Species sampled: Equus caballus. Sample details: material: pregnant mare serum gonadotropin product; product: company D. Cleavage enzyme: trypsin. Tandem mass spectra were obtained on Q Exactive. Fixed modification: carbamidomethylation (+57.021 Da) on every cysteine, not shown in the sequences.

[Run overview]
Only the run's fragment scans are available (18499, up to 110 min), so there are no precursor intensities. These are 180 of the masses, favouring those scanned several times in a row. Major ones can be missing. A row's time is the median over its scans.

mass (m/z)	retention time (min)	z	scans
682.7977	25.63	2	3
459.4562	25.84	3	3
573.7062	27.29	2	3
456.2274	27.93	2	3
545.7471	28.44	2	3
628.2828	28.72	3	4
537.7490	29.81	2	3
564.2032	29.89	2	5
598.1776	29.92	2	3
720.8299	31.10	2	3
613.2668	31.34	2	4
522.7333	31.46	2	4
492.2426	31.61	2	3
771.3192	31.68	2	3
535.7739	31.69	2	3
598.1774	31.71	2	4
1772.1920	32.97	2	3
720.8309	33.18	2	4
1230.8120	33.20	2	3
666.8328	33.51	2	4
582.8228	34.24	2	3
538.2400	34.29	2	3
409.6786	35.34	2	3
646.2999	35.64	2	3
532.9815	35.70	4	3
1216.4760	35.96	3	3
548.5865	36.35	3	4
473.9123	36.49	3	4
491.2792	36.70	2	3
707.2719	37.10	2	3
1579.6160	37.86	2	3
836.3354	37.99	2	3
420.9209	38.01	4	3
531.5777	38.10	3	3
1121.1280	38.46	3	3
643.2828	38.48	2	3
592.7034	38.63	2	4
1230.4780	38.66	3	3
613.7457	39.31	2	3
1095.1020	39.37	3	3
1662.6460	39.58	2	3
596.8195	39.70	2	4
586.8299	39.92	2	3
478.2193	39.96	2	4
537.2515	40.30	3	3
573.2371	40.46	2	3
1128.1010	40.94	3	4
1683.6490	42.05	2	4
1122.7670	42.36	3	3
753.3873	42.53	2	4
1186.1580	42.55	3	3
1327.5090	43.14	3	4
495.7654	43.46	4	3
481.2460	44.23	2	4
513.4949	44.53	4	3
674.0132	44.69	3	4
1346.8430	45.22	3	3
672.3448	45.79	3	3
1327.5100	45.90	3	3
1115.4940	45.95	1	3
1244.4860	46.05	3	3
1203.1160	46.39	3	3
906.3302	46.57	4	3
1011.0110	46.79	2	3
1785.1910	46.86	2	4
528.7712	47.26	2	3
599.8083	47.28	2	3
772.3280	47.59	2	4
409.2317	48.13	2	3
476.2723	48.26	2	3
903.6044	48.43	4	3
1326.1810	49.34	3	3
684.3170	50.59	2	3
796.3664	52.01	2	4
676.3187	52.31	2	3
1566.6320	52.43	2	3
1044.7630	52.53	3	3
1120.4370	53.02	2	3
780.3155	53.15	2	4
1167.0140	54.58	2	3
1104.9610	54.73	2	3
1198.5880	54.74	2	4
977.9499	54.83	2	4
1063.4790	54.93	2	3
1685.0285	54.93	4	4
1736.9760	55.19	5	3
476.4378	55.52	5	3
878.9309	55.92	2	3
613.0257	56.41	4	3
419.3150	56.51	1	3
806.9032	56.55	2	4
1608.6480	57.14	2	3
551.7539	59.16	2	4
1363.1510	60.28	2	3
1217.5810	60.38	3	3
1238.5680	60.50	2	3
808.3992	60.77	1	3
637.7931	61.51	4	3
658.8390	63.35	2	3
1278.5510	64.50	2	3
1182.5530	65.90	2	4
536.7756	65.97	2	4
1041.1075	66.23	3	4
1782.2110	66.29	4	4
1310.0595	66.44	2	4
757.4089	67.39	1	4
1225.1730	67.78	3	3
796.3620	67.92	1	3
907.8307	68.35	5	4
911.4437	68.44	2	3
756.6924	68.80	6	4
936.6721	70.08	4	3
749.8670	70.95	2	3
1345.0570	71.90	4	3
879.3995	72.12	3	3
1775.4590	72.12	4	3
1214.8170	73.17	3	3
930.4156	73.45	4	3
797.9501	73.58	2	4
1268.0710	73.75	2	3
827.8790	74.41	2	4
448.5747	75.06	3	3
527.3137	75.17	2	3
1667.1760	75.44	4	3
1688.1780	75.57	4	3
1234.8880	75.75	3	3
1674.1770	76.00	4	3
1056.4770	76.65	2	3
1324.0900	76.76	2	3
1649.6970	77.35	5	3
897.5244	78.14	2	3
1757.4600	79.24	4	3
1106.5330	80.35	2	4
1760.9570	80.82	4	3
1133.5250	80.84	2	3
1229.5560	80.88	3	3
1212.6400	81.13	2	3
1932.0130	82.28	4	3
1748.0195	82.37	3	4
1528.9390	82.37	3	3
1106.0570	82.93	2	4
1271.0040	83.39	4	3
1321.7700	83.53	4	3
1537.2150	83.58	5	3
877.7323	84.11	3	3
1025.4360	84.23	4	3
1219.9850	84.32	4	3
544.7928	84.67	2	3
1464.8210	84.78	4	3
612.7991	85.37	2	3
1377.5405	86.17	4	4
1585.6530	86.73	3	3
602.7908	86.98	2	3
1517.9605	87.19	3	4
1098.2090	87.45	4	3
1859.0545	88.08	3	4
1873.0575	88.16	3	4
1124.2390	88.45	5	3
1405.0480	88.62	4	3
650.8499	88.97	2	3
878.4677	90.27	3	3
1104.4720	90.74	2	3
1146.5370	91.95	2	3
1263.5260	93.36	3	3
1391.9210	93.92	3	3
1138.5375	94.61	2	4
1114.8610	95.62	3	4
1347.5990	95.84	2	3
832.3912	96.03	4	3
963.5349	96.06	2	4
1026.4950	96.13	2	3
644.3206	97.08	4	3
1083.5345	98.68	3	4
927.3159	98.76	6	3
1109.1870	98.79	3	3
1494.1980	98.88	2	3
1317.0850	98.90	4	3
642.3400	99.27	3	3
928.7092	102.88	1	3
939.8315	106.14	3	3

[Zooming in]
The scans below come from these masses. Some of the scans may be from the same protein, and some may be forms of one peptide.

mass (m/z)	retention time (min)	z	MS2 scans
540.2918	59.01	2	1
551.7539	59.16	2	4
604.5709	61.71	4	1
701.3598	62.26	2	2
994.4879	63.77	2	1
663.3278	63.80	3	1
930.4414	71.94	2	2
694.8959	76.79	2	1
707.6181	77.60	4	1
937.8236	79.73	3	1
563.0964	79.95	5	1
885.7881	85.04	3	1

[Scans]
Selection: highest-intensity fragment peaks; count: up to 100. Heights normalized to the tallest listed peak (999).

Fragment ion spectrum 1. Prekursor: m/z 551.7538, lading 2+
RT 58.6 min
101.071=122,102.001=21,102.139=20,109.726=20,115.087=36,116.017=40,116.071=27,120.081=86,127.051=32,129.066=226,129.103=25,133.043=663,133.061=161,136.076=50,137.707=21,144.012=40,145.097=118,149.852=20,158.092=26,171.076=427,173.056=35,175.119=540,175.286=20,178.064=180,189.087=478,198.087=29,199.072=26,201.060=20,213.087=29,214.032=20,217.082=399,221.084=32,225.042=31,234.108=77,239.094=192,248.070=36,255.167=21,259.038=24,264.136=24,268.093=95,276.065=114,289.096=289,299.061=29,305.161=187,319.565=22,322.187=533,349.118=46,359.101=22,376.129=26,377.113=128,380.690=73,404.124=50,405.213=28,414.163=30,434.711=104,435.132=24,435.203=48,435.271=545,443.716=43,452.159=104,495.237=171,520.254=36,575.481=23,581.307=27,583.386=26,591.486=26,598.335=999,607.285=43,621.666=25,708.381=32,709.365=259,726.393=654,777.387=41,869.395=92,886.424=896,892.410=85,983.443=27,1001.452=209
Ions assigned: 598.335: y4 | 886.424: y6 | 133.043: imm. C(cam) | 726.393: y5 | 435.271: y3 | 175.119: y1 | 322.187: y2 | 189.087: a2 | 217.082: b2 | 289.096: internal CQ | 709.365: y5-NH3 | 1001.452: y7 | 305.161: y2-NH3 | 377.113: b3 | 101.071: imm. Q | 276.065: internal DC | 452.159: internal CQY | 869.395: y6-NH3 | 120.081: imm. F | 136.076: imm. Y | 404.124: internal DCQ | 435.203: y6-NH3++ | 349.118: a3 | 443.716: y6++ | 248.070: internal DC-CO | 405.213: internal QYI | 581.307: y4-NH3 | 983.443: y7-H2O | 158.092: y1-NH3 | 199.072: b2-H2O | 359.101: b3-H2O
Putative peptide: TDCQYIFR [secure]

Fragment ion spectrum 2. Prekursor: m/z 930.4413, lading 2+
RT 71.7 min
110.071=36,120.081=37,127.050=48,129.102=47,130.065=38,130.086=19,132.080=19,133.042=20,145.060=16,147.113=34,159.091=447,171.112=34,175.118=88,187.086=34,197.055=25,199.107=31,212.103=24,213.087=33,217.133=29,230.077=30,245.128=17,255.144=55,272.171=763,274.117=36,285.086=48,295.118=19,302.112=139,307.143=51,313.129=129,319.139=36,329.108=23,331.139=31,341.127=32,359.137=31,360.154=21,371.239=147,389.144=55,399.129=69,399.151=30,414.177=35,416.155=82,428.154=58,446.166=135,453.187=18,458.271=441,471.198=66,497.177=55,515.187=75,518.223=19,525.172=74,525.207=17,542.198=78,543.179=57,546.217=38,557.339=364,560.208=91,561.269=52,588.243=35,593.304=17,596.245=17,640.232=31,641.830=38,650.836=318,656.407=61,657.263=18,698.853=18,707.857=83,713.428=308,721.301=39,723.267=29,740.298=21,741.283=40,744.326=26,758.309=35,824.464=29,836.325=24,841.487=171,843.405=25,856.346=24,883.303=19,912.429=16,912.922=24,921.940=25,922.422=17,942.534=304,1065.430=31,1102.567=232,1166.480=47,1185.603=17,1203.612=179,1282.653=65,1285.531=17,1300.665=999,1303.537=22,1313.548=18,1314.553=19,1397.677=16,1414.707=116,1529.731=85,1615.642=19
Ions assigned: 1300.665: y12 | 272.171: y2 | 159.091: imm. W | 458.271: y4 | 557.339: y5 | 650.836: y12++ | 713.428: y7 | 942.534: y9 | 1102.567: y10 | 1203.612: y11 | 841.487: y8 | 371.239: y3 | 302.112: internal WD | 446.166: b4 | 313.129: b3-H2O | 1414.707: y13 | 560.208: b5 | 175.118: y1 | 1529.731: y14 | 707.857: y13++ | 416.155: internal WDN | 542.198: b5-H2O | 1282.653: y12-H2O | 656.407: y6 | 428.154: b4-H2O | 543.179: b5-NH3 | 255.144: y2-NH3 | 389.144: internal SWD | 127.050: b2-H2O | 741.283: b7-NH3 | 641.830: y12-H2O++ | 274.117: internal SW | 588.243: internal PTCTQ | 758.309: b7 | 171.112: internal PT-CO | 341.127: internal PTC-H2O | 359.137: internal PTC | 199.107: internal PT | 640.232: b6-NH3 | 331.139: b3 | 230.077: internal DN | 824.464: y8-NH3 | 212.103: internal NP | 1303.537: b12 | 740.298: b7-H2O | 133.042: imm. C(cam) | 698.853: y13-H2O++ | 657.263: b6 | 1285.531: b12-H2O | 1185.603: y11-H2O | 593.304: y11-H2O++ | 1397.677: y13-NH3 | 145.060: b2
Putative peptide: GSWDNPTCTQGVVSVPR [secure]

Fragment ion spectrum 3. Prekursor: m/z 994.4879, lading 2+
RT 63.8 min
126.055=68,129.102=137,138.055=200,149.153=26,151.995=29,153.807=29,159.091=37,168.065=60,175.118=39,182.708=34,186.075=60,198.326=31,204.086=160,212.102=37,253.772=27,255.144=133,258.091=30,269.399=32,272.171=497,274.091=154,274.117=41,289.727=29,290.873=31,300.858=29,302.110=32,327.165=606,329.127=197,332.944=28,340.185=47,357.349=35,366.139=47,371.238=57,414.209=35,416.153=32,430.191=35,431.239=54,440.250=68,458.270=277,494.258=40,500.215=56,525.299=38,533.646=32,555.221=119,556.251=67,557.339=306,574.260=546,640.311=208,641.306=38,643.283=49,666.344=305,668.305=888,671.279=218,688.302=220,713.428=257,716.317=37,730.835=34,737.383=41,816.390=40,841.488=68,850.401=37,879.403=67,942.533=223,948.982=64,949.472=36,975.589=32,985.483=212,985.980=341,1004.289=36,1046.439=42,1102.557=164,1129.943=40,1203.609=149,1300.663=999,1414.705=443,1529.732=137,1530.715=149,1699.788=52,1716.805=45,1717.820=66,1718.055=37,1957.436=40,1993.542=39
Compared with scan 2, the neutral mass is about 128.09 Da heavier. Shared peaks include that scan's y7, y8, y9, y10, y11, y12, y13 and y14. Moved by the same mass: that scan's b4 to 574.260 (b5 here), b5 to 688.302 (b6 here).
Ions assigned: 1300.663: y12 | 574.260: b5 | 272.171: y2 | 1414.705: y13 | 985.980: p-H2O++ isotope | 557.339: y5 | 458.270: y4 | 713.428: y7 | 942.533: y9 | 688.302: b6 | 671.279: b6-NH3 | 985.483: p-H2O++ | 1102.557: y10 | 1203.609: y11 | 1529.732: y14 | 255.144: b3-H2O | 841.488: y8 | 556.251: b5-H2O | 1717.820: b16 isotope | 371.238: y3 | 1716.805: b16 | 1046.439: b9 | 274.117: internal SW | 175.118: y1 | 159.091: imm. W | 212.102: internal NP | 716.317: b13++ | 302.110: internal WD | 416.153: internal WDN
Putative peptide: KGSWDNPTCTQGVVSVPR [secure]

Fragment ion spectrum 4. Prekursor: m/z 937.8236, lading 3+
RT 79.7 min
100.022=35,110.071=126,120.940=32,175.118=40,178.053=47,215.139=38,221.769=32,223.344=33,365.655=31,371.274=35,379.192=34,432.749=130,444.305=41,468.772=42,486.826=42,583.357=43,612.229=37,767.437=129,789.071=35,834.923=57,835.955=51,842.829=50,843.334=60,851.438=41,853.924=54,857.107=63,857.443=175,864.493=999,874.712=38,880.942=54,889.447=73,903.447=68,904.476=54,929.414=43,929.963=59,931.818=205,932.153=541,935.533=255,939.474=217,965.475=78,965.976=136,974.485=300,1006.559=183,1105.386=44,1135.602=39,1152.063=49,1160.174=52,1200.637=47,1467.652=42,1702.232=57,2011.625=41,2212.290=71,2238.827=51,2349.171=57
Ions assigned: 864.493: y8 | 932.153: p-NH3+++ | 974.485: b18++ | 935.533: y9 | 931.818: p-H2O+++ | 1006.559: y10 | 857.443: y24+++ isotope | 965.976: b18-NH3++ | 432.749: y8++ | 767.437: y7 | 110.071: imm. H | 965.475: b18-H2O++ | 903.447: b16++ | 857.107: y24+++ | 929.963: b17-H2O++ | 834.923: b15++ | 1200.637: y12 | 583.357: y5 | 175.118: y1 | 215.139: a2 | 379.192: b4-H2O
Putative peptide: ELGPEQLTHHLQEVGHAAPPSPPLTR [probable]

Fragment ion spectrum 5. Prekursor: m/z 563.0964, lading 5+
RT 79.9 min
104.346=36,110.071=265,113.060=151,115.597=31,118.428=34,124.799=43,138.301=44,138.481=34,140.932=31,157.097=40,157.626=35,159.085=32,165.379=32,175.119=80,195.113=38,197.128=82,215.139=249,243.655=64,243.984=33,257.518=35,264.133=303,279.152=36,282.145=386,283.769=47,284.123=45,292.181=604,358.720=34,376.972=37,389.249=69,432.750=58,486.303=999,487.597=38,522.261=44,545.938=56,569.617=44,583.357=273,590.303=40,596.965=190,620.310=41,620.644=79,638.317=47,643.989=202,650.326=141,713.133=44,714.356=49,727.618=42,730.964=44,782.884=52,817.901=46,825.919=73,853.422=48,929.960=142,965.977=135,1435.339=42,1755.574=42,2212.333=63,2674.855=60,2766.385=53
The same neutral mass as scan 4, in a different charge state and at about the same time. Shared peaks include that scan's y1, y5 and y8++.
Ions assigned: 486.303: y4 | 292.181: y5++ | 282.145: b3-H2O | 583.357: y5 | 110.071: imm. H | 215.139: a2 | 929.960: b17-H2O++ | 965.977: b18-NH3++ | 175.119: y1 | 825.919: b15-H2O++ | 389.249: y3 | 243.655: y4++ | 432.750: y8++ | 284.123: internal GPE | 157.097: internal VG | 195.113: internal PP
Putative peptide: ELGPEQLTHHLQEVGHAAPPSPPLTR [uncertain]

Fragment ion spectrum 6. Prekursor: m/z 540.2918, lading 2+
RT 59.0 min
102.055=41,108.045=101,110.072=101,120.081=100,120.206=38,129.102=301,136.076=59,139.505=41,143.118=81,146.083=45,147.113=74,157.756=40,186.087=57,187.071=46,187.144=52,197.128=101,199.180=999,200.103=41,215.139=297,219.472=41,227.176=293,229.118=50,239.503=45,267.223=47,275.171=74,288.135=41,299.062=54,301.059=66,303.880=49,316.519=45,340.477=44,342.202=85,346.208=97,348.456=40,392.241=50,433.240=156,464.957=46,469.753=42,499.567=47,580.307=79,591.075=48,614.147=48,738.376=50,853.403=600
Ions assigned: 199.180: a2 | 853.403: y8 | 129.102: y1-H2O | 227.176: b2 | 433.240: y4 | 120.081: imm. F | 346.208: y3 | 342.202: b3 | 580.307: y5 | 275.171: y2 | 147.113: y1 | 738.376: y7 | 229.118: internal LD | 187.071: internal DA | 200.103: internal AQ
Putative peptide: LLDASFSAQK [secure]

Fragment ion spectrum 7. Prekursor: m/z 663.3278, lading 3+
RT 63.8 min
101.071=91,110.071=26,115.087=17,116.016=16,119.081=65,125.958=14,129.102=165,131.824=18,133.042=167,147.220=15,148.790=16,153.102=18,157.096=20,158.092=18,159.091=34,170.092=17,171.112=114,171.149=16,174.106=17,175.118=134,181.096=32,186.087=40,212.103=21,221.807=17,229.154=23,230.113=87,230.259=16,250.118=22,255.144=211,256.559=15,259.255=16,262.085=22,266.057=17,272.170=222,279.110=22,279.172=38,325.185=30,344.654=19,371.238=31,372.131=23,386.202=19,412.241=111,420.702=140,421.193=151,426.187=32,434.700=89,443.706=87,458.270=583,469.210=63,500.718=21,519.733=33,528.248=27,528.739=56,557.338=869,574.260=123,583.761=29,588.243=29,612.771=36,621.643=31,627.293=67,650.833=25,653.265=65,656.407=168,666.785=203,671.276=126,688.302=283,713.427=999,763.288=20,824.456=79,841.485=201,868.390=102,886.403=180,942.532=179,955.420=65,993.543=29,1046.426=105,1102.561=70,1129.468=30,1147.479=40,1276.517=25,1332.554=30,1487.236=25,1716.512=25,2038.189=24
Same neutral mass as scan 3, at another charge and at about the same time. Recurring here: scan 3's y2, y3, y4, y5, y7, y8, y9 and y10.
Ions assigned: 713.427: y7 | 557.338: y5 | 458.270: y4 | 688.302: b6 | 272.170: y2 | 255.144: b3-H2O | 666.785: b12++ | 841.485: y8 | 886.403: b8 | 942.532: y9 | 656.407: y6 | 133.042: imm. C(cam) | 129.102: internal GV-CO | 175.118: y1 | 671.276: b6-NH3 | 574.260: b5 | 412.241: y8-H2O++ | 1046.426: b9 | 868.390: b8-H2O | 101.071: imm. Q | 434.700: b8-H2O++ | 230.113: internal TQ | 443.706: b8++ | 824.456: y8-NH3 | 1102.561: y10 | 186.087: internal QG | 1147.479: b10 | 279.172: y5++ | 159.091: imm. W | 371.238: y3 | 1129.468: b10-H2O | 1332.554: b12 | 588.243: internal PTCTQ | 650.833: y12++ | 262.085: internal TC | 212.103: internal NP | 157.096: internal GV | 386.202: internal TQGV | 344.654: b6++ | 158.092: y1-NH3
Putative peptide: KGSWDNPTCTQGVVSVPR [secure]

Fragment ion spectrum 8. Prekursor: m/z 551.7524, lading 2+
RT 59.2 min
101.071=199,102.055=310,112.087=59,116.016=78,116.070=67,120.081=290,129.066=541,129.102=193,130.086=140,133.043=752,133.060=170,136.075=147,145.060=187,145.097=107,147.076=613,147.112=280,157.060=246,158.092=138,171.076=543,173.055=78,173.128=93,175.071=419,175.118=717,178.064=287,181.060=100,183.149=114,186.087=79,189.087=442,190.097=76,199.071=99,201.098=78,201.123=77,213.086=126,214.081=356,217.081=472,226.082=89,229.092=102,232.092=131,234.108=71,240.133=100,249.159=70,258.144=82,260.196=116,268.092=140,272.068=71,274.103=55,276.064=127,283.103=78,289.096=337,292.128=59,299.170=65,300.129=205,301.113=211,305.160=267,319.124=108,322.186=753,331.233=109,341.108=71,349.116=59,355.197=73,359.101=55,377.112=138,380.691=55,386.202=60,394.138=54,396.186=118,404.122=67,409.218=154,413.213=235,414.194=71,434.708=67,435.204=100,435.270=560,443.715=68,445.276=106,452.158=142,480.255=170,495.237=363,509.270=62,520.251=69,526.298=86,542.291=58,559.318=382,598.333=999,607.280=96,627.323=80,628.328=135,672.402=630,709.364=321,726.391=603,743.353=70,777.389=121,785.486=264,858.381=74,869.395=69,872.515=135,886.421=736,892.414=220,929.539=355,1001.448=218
The same precursor as scan 1. Recurring here: scan 1's y1, y2, y3, y4, y5, y6, y6++ and y7.
Ions assigned: 598.333: y4 | 322.186: y2 | 133.043: imm. C(cam) | 886.421: y6 | 175.118: y1 | 726.391: y5 | 435.270: y3 | 217.081: b2 | 189.087: a2 | 709.364: y5-NH3 | 120.081: imm. F | 305.160: y2-NH3 | 1001.448: y7 | 101.071: imm. Q | 136.075: imm. Y | 452.158: internal CQY | 377.112: b3 | 158.092: y1-NH3 | 435.204: y6-NH3++ | 199.071: b2-H2O | 869.395: y6-NH3 | 443.715: y6++ | 404.122: internal DCQ | 112.087: imm. R-NH3 | 349.116: a3 | 359.101: b3-H2O
Putative peptide: TDCQYIFR [secure]

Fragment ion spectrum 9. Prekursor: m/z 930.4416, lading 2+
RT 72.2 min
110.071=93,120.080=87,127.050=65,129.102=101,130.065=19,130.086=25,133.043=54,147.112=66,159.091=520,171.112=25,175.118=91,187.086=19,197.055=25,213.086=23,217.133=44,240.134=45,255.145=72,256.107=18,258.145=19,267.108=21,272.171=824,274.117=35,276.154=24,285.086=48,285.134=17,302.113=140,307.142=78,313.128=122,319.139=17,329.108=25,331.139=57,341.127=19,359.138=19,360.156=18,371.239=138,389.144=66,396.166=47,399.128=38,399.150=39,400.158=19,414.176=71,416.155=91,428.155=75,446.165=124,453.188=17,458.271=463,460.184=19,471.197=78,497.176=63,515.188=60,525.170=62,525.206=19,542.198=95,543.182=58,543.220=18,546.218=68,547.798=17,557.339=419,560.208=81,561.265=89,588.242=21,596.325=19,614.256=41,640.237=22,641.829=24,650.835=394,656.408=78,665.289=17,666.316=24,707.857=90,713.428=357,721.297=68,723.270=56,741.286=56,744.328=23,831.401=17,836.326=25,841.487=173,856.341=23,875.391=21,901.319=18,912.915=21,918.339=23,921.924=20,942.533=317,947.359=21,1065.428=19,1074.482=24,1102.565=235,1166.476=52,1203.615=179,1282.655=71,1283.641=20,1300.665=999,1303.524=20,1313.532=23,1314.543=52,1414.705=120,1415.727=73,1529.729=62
The same precursor as scan 2. The peaks in common include that scan's y9, y10, y11, y12, y12++, y13, y13++ and y14.
Ions assigned: 1300.665: y12 | 272.171: y2 | 159.091: imm. W | 458.271: y4 | 557.339: y5 | 650.835: y12++ | 713.428: y7 | 942.533: y9 | 1102.565: y10 | 1203.615: y11 | 841.487: y8 | 302.113: internal WD | 371.239: y3 | 446.165: b4 | 313.128: b3-H2O | 1414.705: y13 | 542.198: b5-H2O | 175.118: y1 | 416.155: internal WDN | 707.857: y13++ | 560.208: b5 | 656.408: y6 | 428.155: b4-H2O | 255.145: y2-NH3 | 1282.655: y12-H2O | 389.144: internal SWD | 127.050: b2-H2O | 1529.729: y14 | 543.182: b5-NH3 | 331.139: b3 | 741.286: b7-NH3 | 133.043: imm. C(cam) | 274.117: internal SW | 641.829: y12-H2O++ | 918.339: b8 | 640.237: b6-NH3 | 588.242: internal PTCTQ | 1283.641: y12-NH3 | 1303.524: b12 | 921.924: p-NH3++ | 460.184: internal PTCT | 359.138: internal PTC | 341.127: internal PTC-H2O | 256.107: internal SW-H2O | 901.319: b8-NH3
Putative peptide: GSWDNPTCTQGVVSVPR [secure]

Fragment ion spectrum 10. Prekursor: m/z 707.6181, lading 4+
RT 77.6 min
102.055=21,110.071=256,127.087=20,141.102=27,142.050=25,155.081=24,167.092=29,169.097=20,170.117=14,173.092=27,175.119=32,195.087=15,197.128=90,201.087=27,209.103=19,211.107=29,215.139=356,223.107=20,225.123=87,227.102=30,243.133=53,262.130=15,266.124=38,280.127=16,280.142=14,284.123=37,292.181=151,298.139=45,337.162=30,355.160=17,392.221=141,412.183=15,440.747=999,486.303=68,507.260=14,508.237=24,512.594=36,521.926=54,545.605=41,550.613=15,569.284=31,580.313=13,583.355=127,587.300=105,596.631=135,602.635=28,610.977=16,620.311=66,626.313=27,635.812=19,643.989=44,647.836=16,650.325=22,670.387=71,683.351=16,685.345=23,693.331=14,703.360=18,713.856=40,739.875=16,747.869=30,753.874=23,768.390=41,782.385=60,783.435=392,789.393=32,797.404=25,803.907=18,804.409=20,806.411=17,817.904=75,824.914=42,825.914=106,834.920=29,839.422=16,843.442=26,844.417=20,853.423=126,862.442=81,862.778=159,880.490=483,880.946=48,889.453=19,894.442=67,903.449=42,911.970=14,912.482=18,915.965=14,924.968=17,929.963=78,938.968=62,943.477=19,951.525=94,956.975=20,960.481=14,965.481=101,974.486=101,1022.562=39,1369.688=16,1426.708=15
Against scan 4, the neutral mass is about 15.99 Da heavier. Shared peaks include that scan's b15++, b16++, b18++, y1 and y5. Moved by the same mass, divided by the ion's charge: that scan's y7 to 783.435, y8 to 880.490, y8++ to 440.747, y9 to 951.525, y10 to 1022.562.
Ions assigned: 440.747: y8++ | 880.490: y8 | 783.435: y7 | 215.139: a2 | 110.071: imm. H | 862.778: y24+++ isotope | 292.181: y5++ | 392.221: y7++ | 583.355: y5 | 825.914: b15-H2O++ | 965.481: b18-H2O++ | 974.486: b18++ | 951.525: y9 | 225.123: b2-H2O | 862.442: y24+++ | 929.963: b17-H2O++ | 670.387: y6 | 486.303: y4 | 894.442: b16-H2O++ | 938.968: b17++ | 243.133: b2 | 298.139: internal PP(+15.99)S | 903.449: b16++ | 1022.562: y10 | 266.124: internal GHA | 284.123: internal GPE | 175.119: y1 | 747.869: b13-H2O++ | 337.162: internal GHAA | 227.102: internal PE | 211.107: internal PP(+15.99) | 834.920: b15++ | 167.092: internal GH-CO | 602.635: b16+++ | 626.313: b17+++ | 201.087: internal P(+15.99)S | 141.102: internal AP-CO | 173.092: internal P(+15.99)S-CO | 797.404: b14-H2O++ | 155.081: internal GP | 508.237: b5-H2O | 102.055: a1 | 169.097: internal AP | 127.087: internal GP-CO | 209.103: internal HA | 703.360: p-NH3++++ | 806.411: b14++ | 355.160: internal PEQ | 280.127: internal PP(+15.99)S-H2O | 683.351: b12-H2O++ | 195.087: internal GH | 412.183: internal GPEQ | 280.142: internal HAA | 580.313: y11++
Putative peptide: ELGPEQLTHHLQEVGHAAPP(+15.99)SPPLTR [probable]

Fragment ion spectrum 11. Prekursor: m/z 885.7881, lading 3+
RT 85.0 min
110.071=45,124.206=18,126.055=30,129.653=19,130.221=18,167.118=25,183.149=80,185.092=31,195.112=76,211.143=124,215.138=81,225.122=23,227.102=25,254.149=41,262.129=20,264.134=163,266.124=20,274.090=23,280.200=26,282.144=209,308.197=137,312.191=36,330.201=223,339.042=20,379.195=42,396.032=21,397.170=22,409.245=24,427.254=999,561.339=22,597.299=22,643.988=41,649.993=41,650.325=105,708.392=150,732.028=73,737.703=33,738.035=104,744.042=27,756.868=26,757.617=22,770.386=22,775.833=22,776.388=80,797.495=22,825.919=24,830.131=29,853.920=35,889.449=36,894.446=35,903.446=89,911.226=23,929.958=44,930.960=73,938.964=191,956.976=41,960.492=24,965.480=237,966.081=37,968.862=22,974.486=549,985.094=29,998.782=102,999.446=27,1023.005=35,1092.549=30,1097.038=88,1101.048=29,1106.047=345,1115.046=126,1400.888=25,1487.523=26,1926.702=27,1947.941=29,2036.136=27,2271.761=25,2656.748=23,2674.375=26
Compared with scan 4, this peptide measures about 156.11 Da lighter. Shared peaks include that scan's b16++ and b18++. Shifted by that mass, divided by the ion's charge: that scan's b15++ to 756.868 (b13++ here), y5 to 427.254 (y4 here), y8 to 708.392 (y7 here).
Ions assigned: 427.254: y4 | 974.486: b18++ | 1106.047: b21-H2O++ | 965.480: b18-H2O++ | 330.201: y3 | 282.144: b3-H2O | 938.964: b17++ | 708.392: y7 | 308.197: internal PPL | 1115.046: b21++ | 211.143: internal PL | 903.446: b16++ | 215.138: a2 | 183.149: internal PL-CO | 195.112: internal PP | 110.071: imm. H | 929.958: b17-H2O++ | 379.195: b4-H2O | 312.191: y3-H2O | 894.446: y17++ | 1023.005: b19++ | 185.092: internal PS | 1947.941: b18 | 756.868: b13++ | 167.118: internal PP-CO | 227.102: internal PE | 825.919: y16++ | 409.245: y4-H2O | 225.122: b2-H2O | 266.124: internal GHA
Putative peptide: ELGPEQLTHHLQEVGHAAPPSPPLT [probable]

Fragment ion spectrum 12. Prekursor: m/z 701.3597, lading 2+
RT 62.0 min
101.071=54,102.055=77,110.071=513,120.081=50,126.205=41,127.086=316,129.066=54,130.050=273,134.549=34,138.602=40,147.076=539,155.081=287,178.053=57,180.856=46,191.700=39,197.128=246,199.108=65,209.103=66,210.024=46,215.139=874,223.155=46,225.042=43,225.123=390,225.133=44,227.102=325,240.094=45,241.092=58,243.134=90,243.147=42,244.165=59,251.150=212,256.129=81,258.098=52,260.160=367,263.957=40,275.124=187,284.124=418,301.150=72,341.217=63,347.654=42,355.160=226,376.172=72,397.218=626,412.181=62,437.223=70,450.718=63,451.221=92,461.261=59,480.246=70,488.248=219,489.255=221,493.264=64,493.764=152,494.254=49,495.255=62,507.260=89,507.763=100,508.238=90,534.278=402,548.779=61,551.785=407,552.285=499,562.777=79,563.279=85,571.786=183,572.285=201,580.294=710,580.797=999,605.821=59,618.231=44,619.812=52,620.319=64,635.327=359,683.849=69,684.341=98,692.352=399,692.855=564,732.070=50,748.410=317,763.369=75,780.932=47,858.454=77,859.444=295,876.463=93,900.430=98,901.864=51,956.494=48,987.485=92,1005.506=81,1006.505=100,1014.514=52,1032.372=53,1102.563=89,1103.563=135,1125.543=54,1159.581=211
Ions assigned: 580.797: y10++ isotope | 215.139: a2 | 580.294: y10++ | 397.218: y3 | 692.855: p-H2O++ isotope | 147.076: y1 | 110.071: imm. H | 552.285: y9++ isotope | 284.124: internal GPE | 551.785: y9++ | 534.278: y4 | 692.352: p-H2O++ | 225.123: b2-H2O | 260.160: y2 | 635.327: y5 | 227.102: internal PE | 748.410: y6 | 127.086: internal GP-CO | 859.444: y7-NH3 | 155.081: internal GP | 130.050: y1-NH3 | 355.160: internal PEQ | 489.255: internal LTHH | 251.150: internal HL | 1159.581: y10 | 572.285: b10++ isotope | 275.124: internal HH | 571.786: b10++ | 1006.505: b9 isotope | 876.463: y7 | 987.485: b9-H2O | 508.238: b5-H2O | 243.134: b2 | 1102.563: y9 | 563.279: b10-H2O++ isotope | 1005.506: b9 | 562.777: b10-H2O++ | 858.454: y7-H2O | 102.055: a1 | 376.172: internal THH | 199.108: internal PE-CO | 620.319: b11-NH3++ isotope | 412.181: internal GPEQ | 129.066: y1-H2O | 101.071: imm. Q | 619.812: b11-NH3++ | 223.155: internal HL-CO
Putative peptide: ELGPEQLTHHLQ [secure]

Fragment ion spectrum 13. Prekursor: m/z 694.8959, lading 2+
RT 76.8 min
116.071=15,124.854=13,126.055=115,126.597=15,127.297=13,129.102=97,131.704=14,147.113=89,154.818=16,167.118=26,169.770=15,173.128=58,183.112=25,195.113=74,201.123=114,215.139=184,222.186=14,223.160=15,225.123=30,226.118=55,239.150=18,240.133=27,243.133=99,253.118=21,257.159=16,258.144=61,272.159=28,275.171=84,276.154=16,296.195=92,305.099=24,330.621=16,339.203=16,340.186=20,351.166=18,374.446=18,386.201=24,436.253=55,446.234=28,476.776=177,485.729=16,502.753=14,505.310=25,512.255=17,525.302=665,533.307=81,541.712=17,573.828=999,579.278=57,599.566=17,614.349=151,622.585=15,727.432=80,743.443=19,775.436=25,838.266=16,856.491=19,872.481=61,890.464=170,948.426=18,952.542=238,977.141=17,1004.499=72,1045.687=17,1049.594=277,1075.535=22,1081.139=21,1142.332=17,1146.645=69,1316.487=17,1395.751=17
Ions assigned: 573.828: y10++ | 525.302: y9++ | 1049.594: y9 | 952.542: y8 | 215.139: a2 | 476.776: y8++ | 614.349: y5 | 243.133: b2 | 129.102: y1-H2O | 147.113: y1 | 275.171: y2 | 533.307: internal PPPQL | 727.432: y6 | 195.113: internal PP | 1146.645: y10 | 258.144: y2-NH3 | 872.481: b8 | 436.253: internal PPQL | 226.118: internal PQ | 225.123: b2-H2O | 167.118: internal PP-CO | 775.436: b7 | 386.201: y3-H2O | 340.186: b3 | 339.203: internal PQL | 257.159: y2-H2O
Putative peptide: ELPPPQLPLEQK [secure]

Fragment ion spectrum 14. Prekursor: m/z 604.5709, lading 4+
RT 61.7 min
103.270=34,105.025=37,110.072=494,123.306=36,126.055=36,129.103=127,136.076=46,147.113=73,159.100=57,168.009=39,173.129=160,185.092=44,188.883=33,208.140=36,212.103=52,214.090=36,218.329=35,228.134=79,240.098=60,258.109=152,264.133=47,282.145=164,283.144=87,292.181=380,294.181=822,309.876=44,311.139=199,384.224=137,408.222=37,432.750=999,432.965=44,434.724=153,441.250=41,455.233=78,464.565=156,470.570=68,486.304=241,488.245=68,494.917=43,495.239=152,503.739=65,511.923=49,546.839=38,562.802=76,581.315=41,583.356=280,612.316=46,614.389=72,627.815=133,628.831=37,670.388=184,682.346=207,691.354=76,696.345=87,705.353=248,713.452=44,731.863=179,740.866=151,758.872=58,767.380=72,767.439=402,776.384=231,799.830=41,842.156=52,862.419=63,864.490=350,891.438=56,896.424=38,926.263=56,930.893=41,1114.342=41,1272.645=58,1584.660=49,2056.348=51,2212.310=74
Compared with scan 4, this peptide measures about 396.19 Da lighter. Shared peaks include scan 4's y5, y7, y8 and y8++. Shifted by that mass, divided by the ion's charge: scan 4's b16++ to 705.353 (b12++ here), b18++ to 776.384 (b14++ here).
Ions assigned: 432.750: y8++ | 110.072: imm. H | 767.439: y7 | 292.181: y5++ | 864.490: y8 | 583.356: y5 | 705.353: b12++ | 486.304: y4 | 776.384: b14++ | 670.388: y6 | 731.863: b13-H2O++ | 282.145: internal PPS | 258.109: b2 | 740.866: b13++ | 384.224: y7++ | 627.815: b11-H2O++ | 696.345: b12-H2O++ | 767.380: b14-H2O++ | 470.570: b12+++ | 240.098: b2-H2O | 264.133: internal PPS-H2O | 185.092: internal PS
Putative peptide: EQLTHHLQEVGHAAPPSPPLTR [probable]

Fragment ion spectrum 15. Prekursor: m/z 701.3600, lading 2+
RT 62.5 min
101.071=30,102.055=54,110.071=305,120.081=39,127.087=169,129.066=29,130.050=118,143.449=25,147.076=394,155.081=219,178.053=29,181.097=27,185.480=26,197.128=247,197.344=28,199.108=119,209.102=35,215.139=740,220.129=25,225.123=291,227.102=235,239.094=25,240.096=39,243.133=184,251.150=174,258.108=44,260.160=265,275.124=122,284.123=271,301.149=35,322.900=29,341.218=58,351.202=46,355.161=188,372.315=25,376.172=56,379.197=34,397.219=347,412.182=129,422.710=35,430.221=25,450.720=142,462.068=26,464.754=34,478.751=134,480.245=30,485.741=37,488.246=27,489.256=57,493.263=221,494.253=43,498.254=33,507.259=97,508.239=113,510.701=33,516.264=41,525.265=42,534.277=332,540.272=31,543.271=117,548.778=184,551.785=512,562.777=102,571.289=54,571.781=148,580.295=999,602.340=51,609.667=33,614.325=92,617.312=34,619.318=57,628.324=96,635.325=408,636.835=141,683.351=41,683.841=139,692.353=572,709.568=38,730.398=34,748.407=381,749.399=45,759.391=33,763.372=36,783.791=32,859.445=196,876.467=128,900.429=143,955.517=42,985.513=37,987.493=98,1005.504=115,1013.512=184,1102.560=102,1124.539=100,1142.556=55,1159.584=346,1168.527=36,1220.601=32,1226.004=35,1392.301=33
Same precursor as scan 12. The peaks in common include that scan's y4, y5, y6, y7, y9, y9++, y10 and y10++.
Ions assigned: 580.295: y10++ | 215.139: a2 | 692.353: p-H2O++ | 551.785: y9++ | 635.325: y5 | 147.076: y1 | 748.407: y6 | 397.219: y3 | 1159.584: y10 | 534.277: y4 | 110.071: imm. H | 225.123: b2-H2O | 284.123: internal GPE | 260.160: y2 | 227.102: internal PE | 155.081: internal GP | 859.445: y7-NH3 | 355.161: internal PEQ | 243.133: b2 | 251.150: internal HL | 127.087: internal GP-CO | 571.781: b10++ | 636.835: y11++ | 412.182: internal GPEQ | 876.467: y7 | 275.124: internal HH | 199.108: internal PE-CO | 130.050: y1-NH3 | 543.271: y9-NH3++ | 1005.504: b9 | 508.239: b5-H2O | 562.777: b10-H2O++ | 1102.560: y9 | 1124.539: b10-H2O | 987.493: b9-H2O | 628.324: b11++ | 619.318: b11-H2O++ | 489.256: internal LTHH | 376.172: internal THH | 1142.556: b10 | 571.289: y10-H2O++ | 102.055: a1 | 258.108: internal EQ | 494.253: b9-H2O++ | 516.264: y4-H2O | 240.096: internal EQ-H2O | 730.398: y6-H2O | 617.312: y5-H2O | 379.197: b4-H2O | 101.071: imm. Q | 129.066: y1-H2O | 430.221: y7-NH3++
Putative peptide: ELGPEQLTHHLQ [secure]

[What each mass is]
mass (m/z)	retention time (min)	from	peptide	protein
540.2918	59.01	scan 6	LLDASFSAQK	CD7
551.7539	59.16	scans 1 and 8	TDCQYIFR	CD7
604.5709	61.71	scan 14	EQLTHHLQEVGHAAPPSPPLTR	ECM1
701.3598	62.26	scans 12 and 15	ELGPEQLTHHLQ	ECM1
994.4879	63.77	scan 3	KGSWDNPTCTQGVVSVPR	CD7
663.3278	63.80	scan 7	KGSWDNPTCTQGVVSVPR	CD7
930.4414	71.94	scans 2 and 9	GSWDNPTCTQGVVSVPR	CD7
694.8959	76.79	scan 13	ELPPPQLPLEQK	ECM1
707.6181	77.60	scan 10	ELGPEQLTHHLQEVGHAAPP(+15.99)SPPLTR	ECM1
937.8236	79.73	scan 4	ELGPEQLTHHLQEVGHAAPPSPPLTR	ECM1
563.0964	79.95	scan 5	ELGPEQLTHHLQEVGHAAPPSPPLTR (uncertain)	ECM1, if the peptide is right
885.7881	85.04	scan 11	ELGPEQLTHHLQEVGHAAPPSPPLT	ECM1

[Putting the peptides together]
- Scans 1, 2, 3, 6, 7, 8 and 9: 4 peptides of CD7 molecule (CD7, A0A5F5PY79). These scans cover residues 19-45 and 72-79 of its 231 residues.
- Scans 4, 10, 11, 12, 13, 14 and 15: 5 peptides of Extracellular matrix protein 1 (ECM1, F6QYS3). These scans cover residues 32-57 and 119-130 of its 562 residues. Scan 5 may belong here too.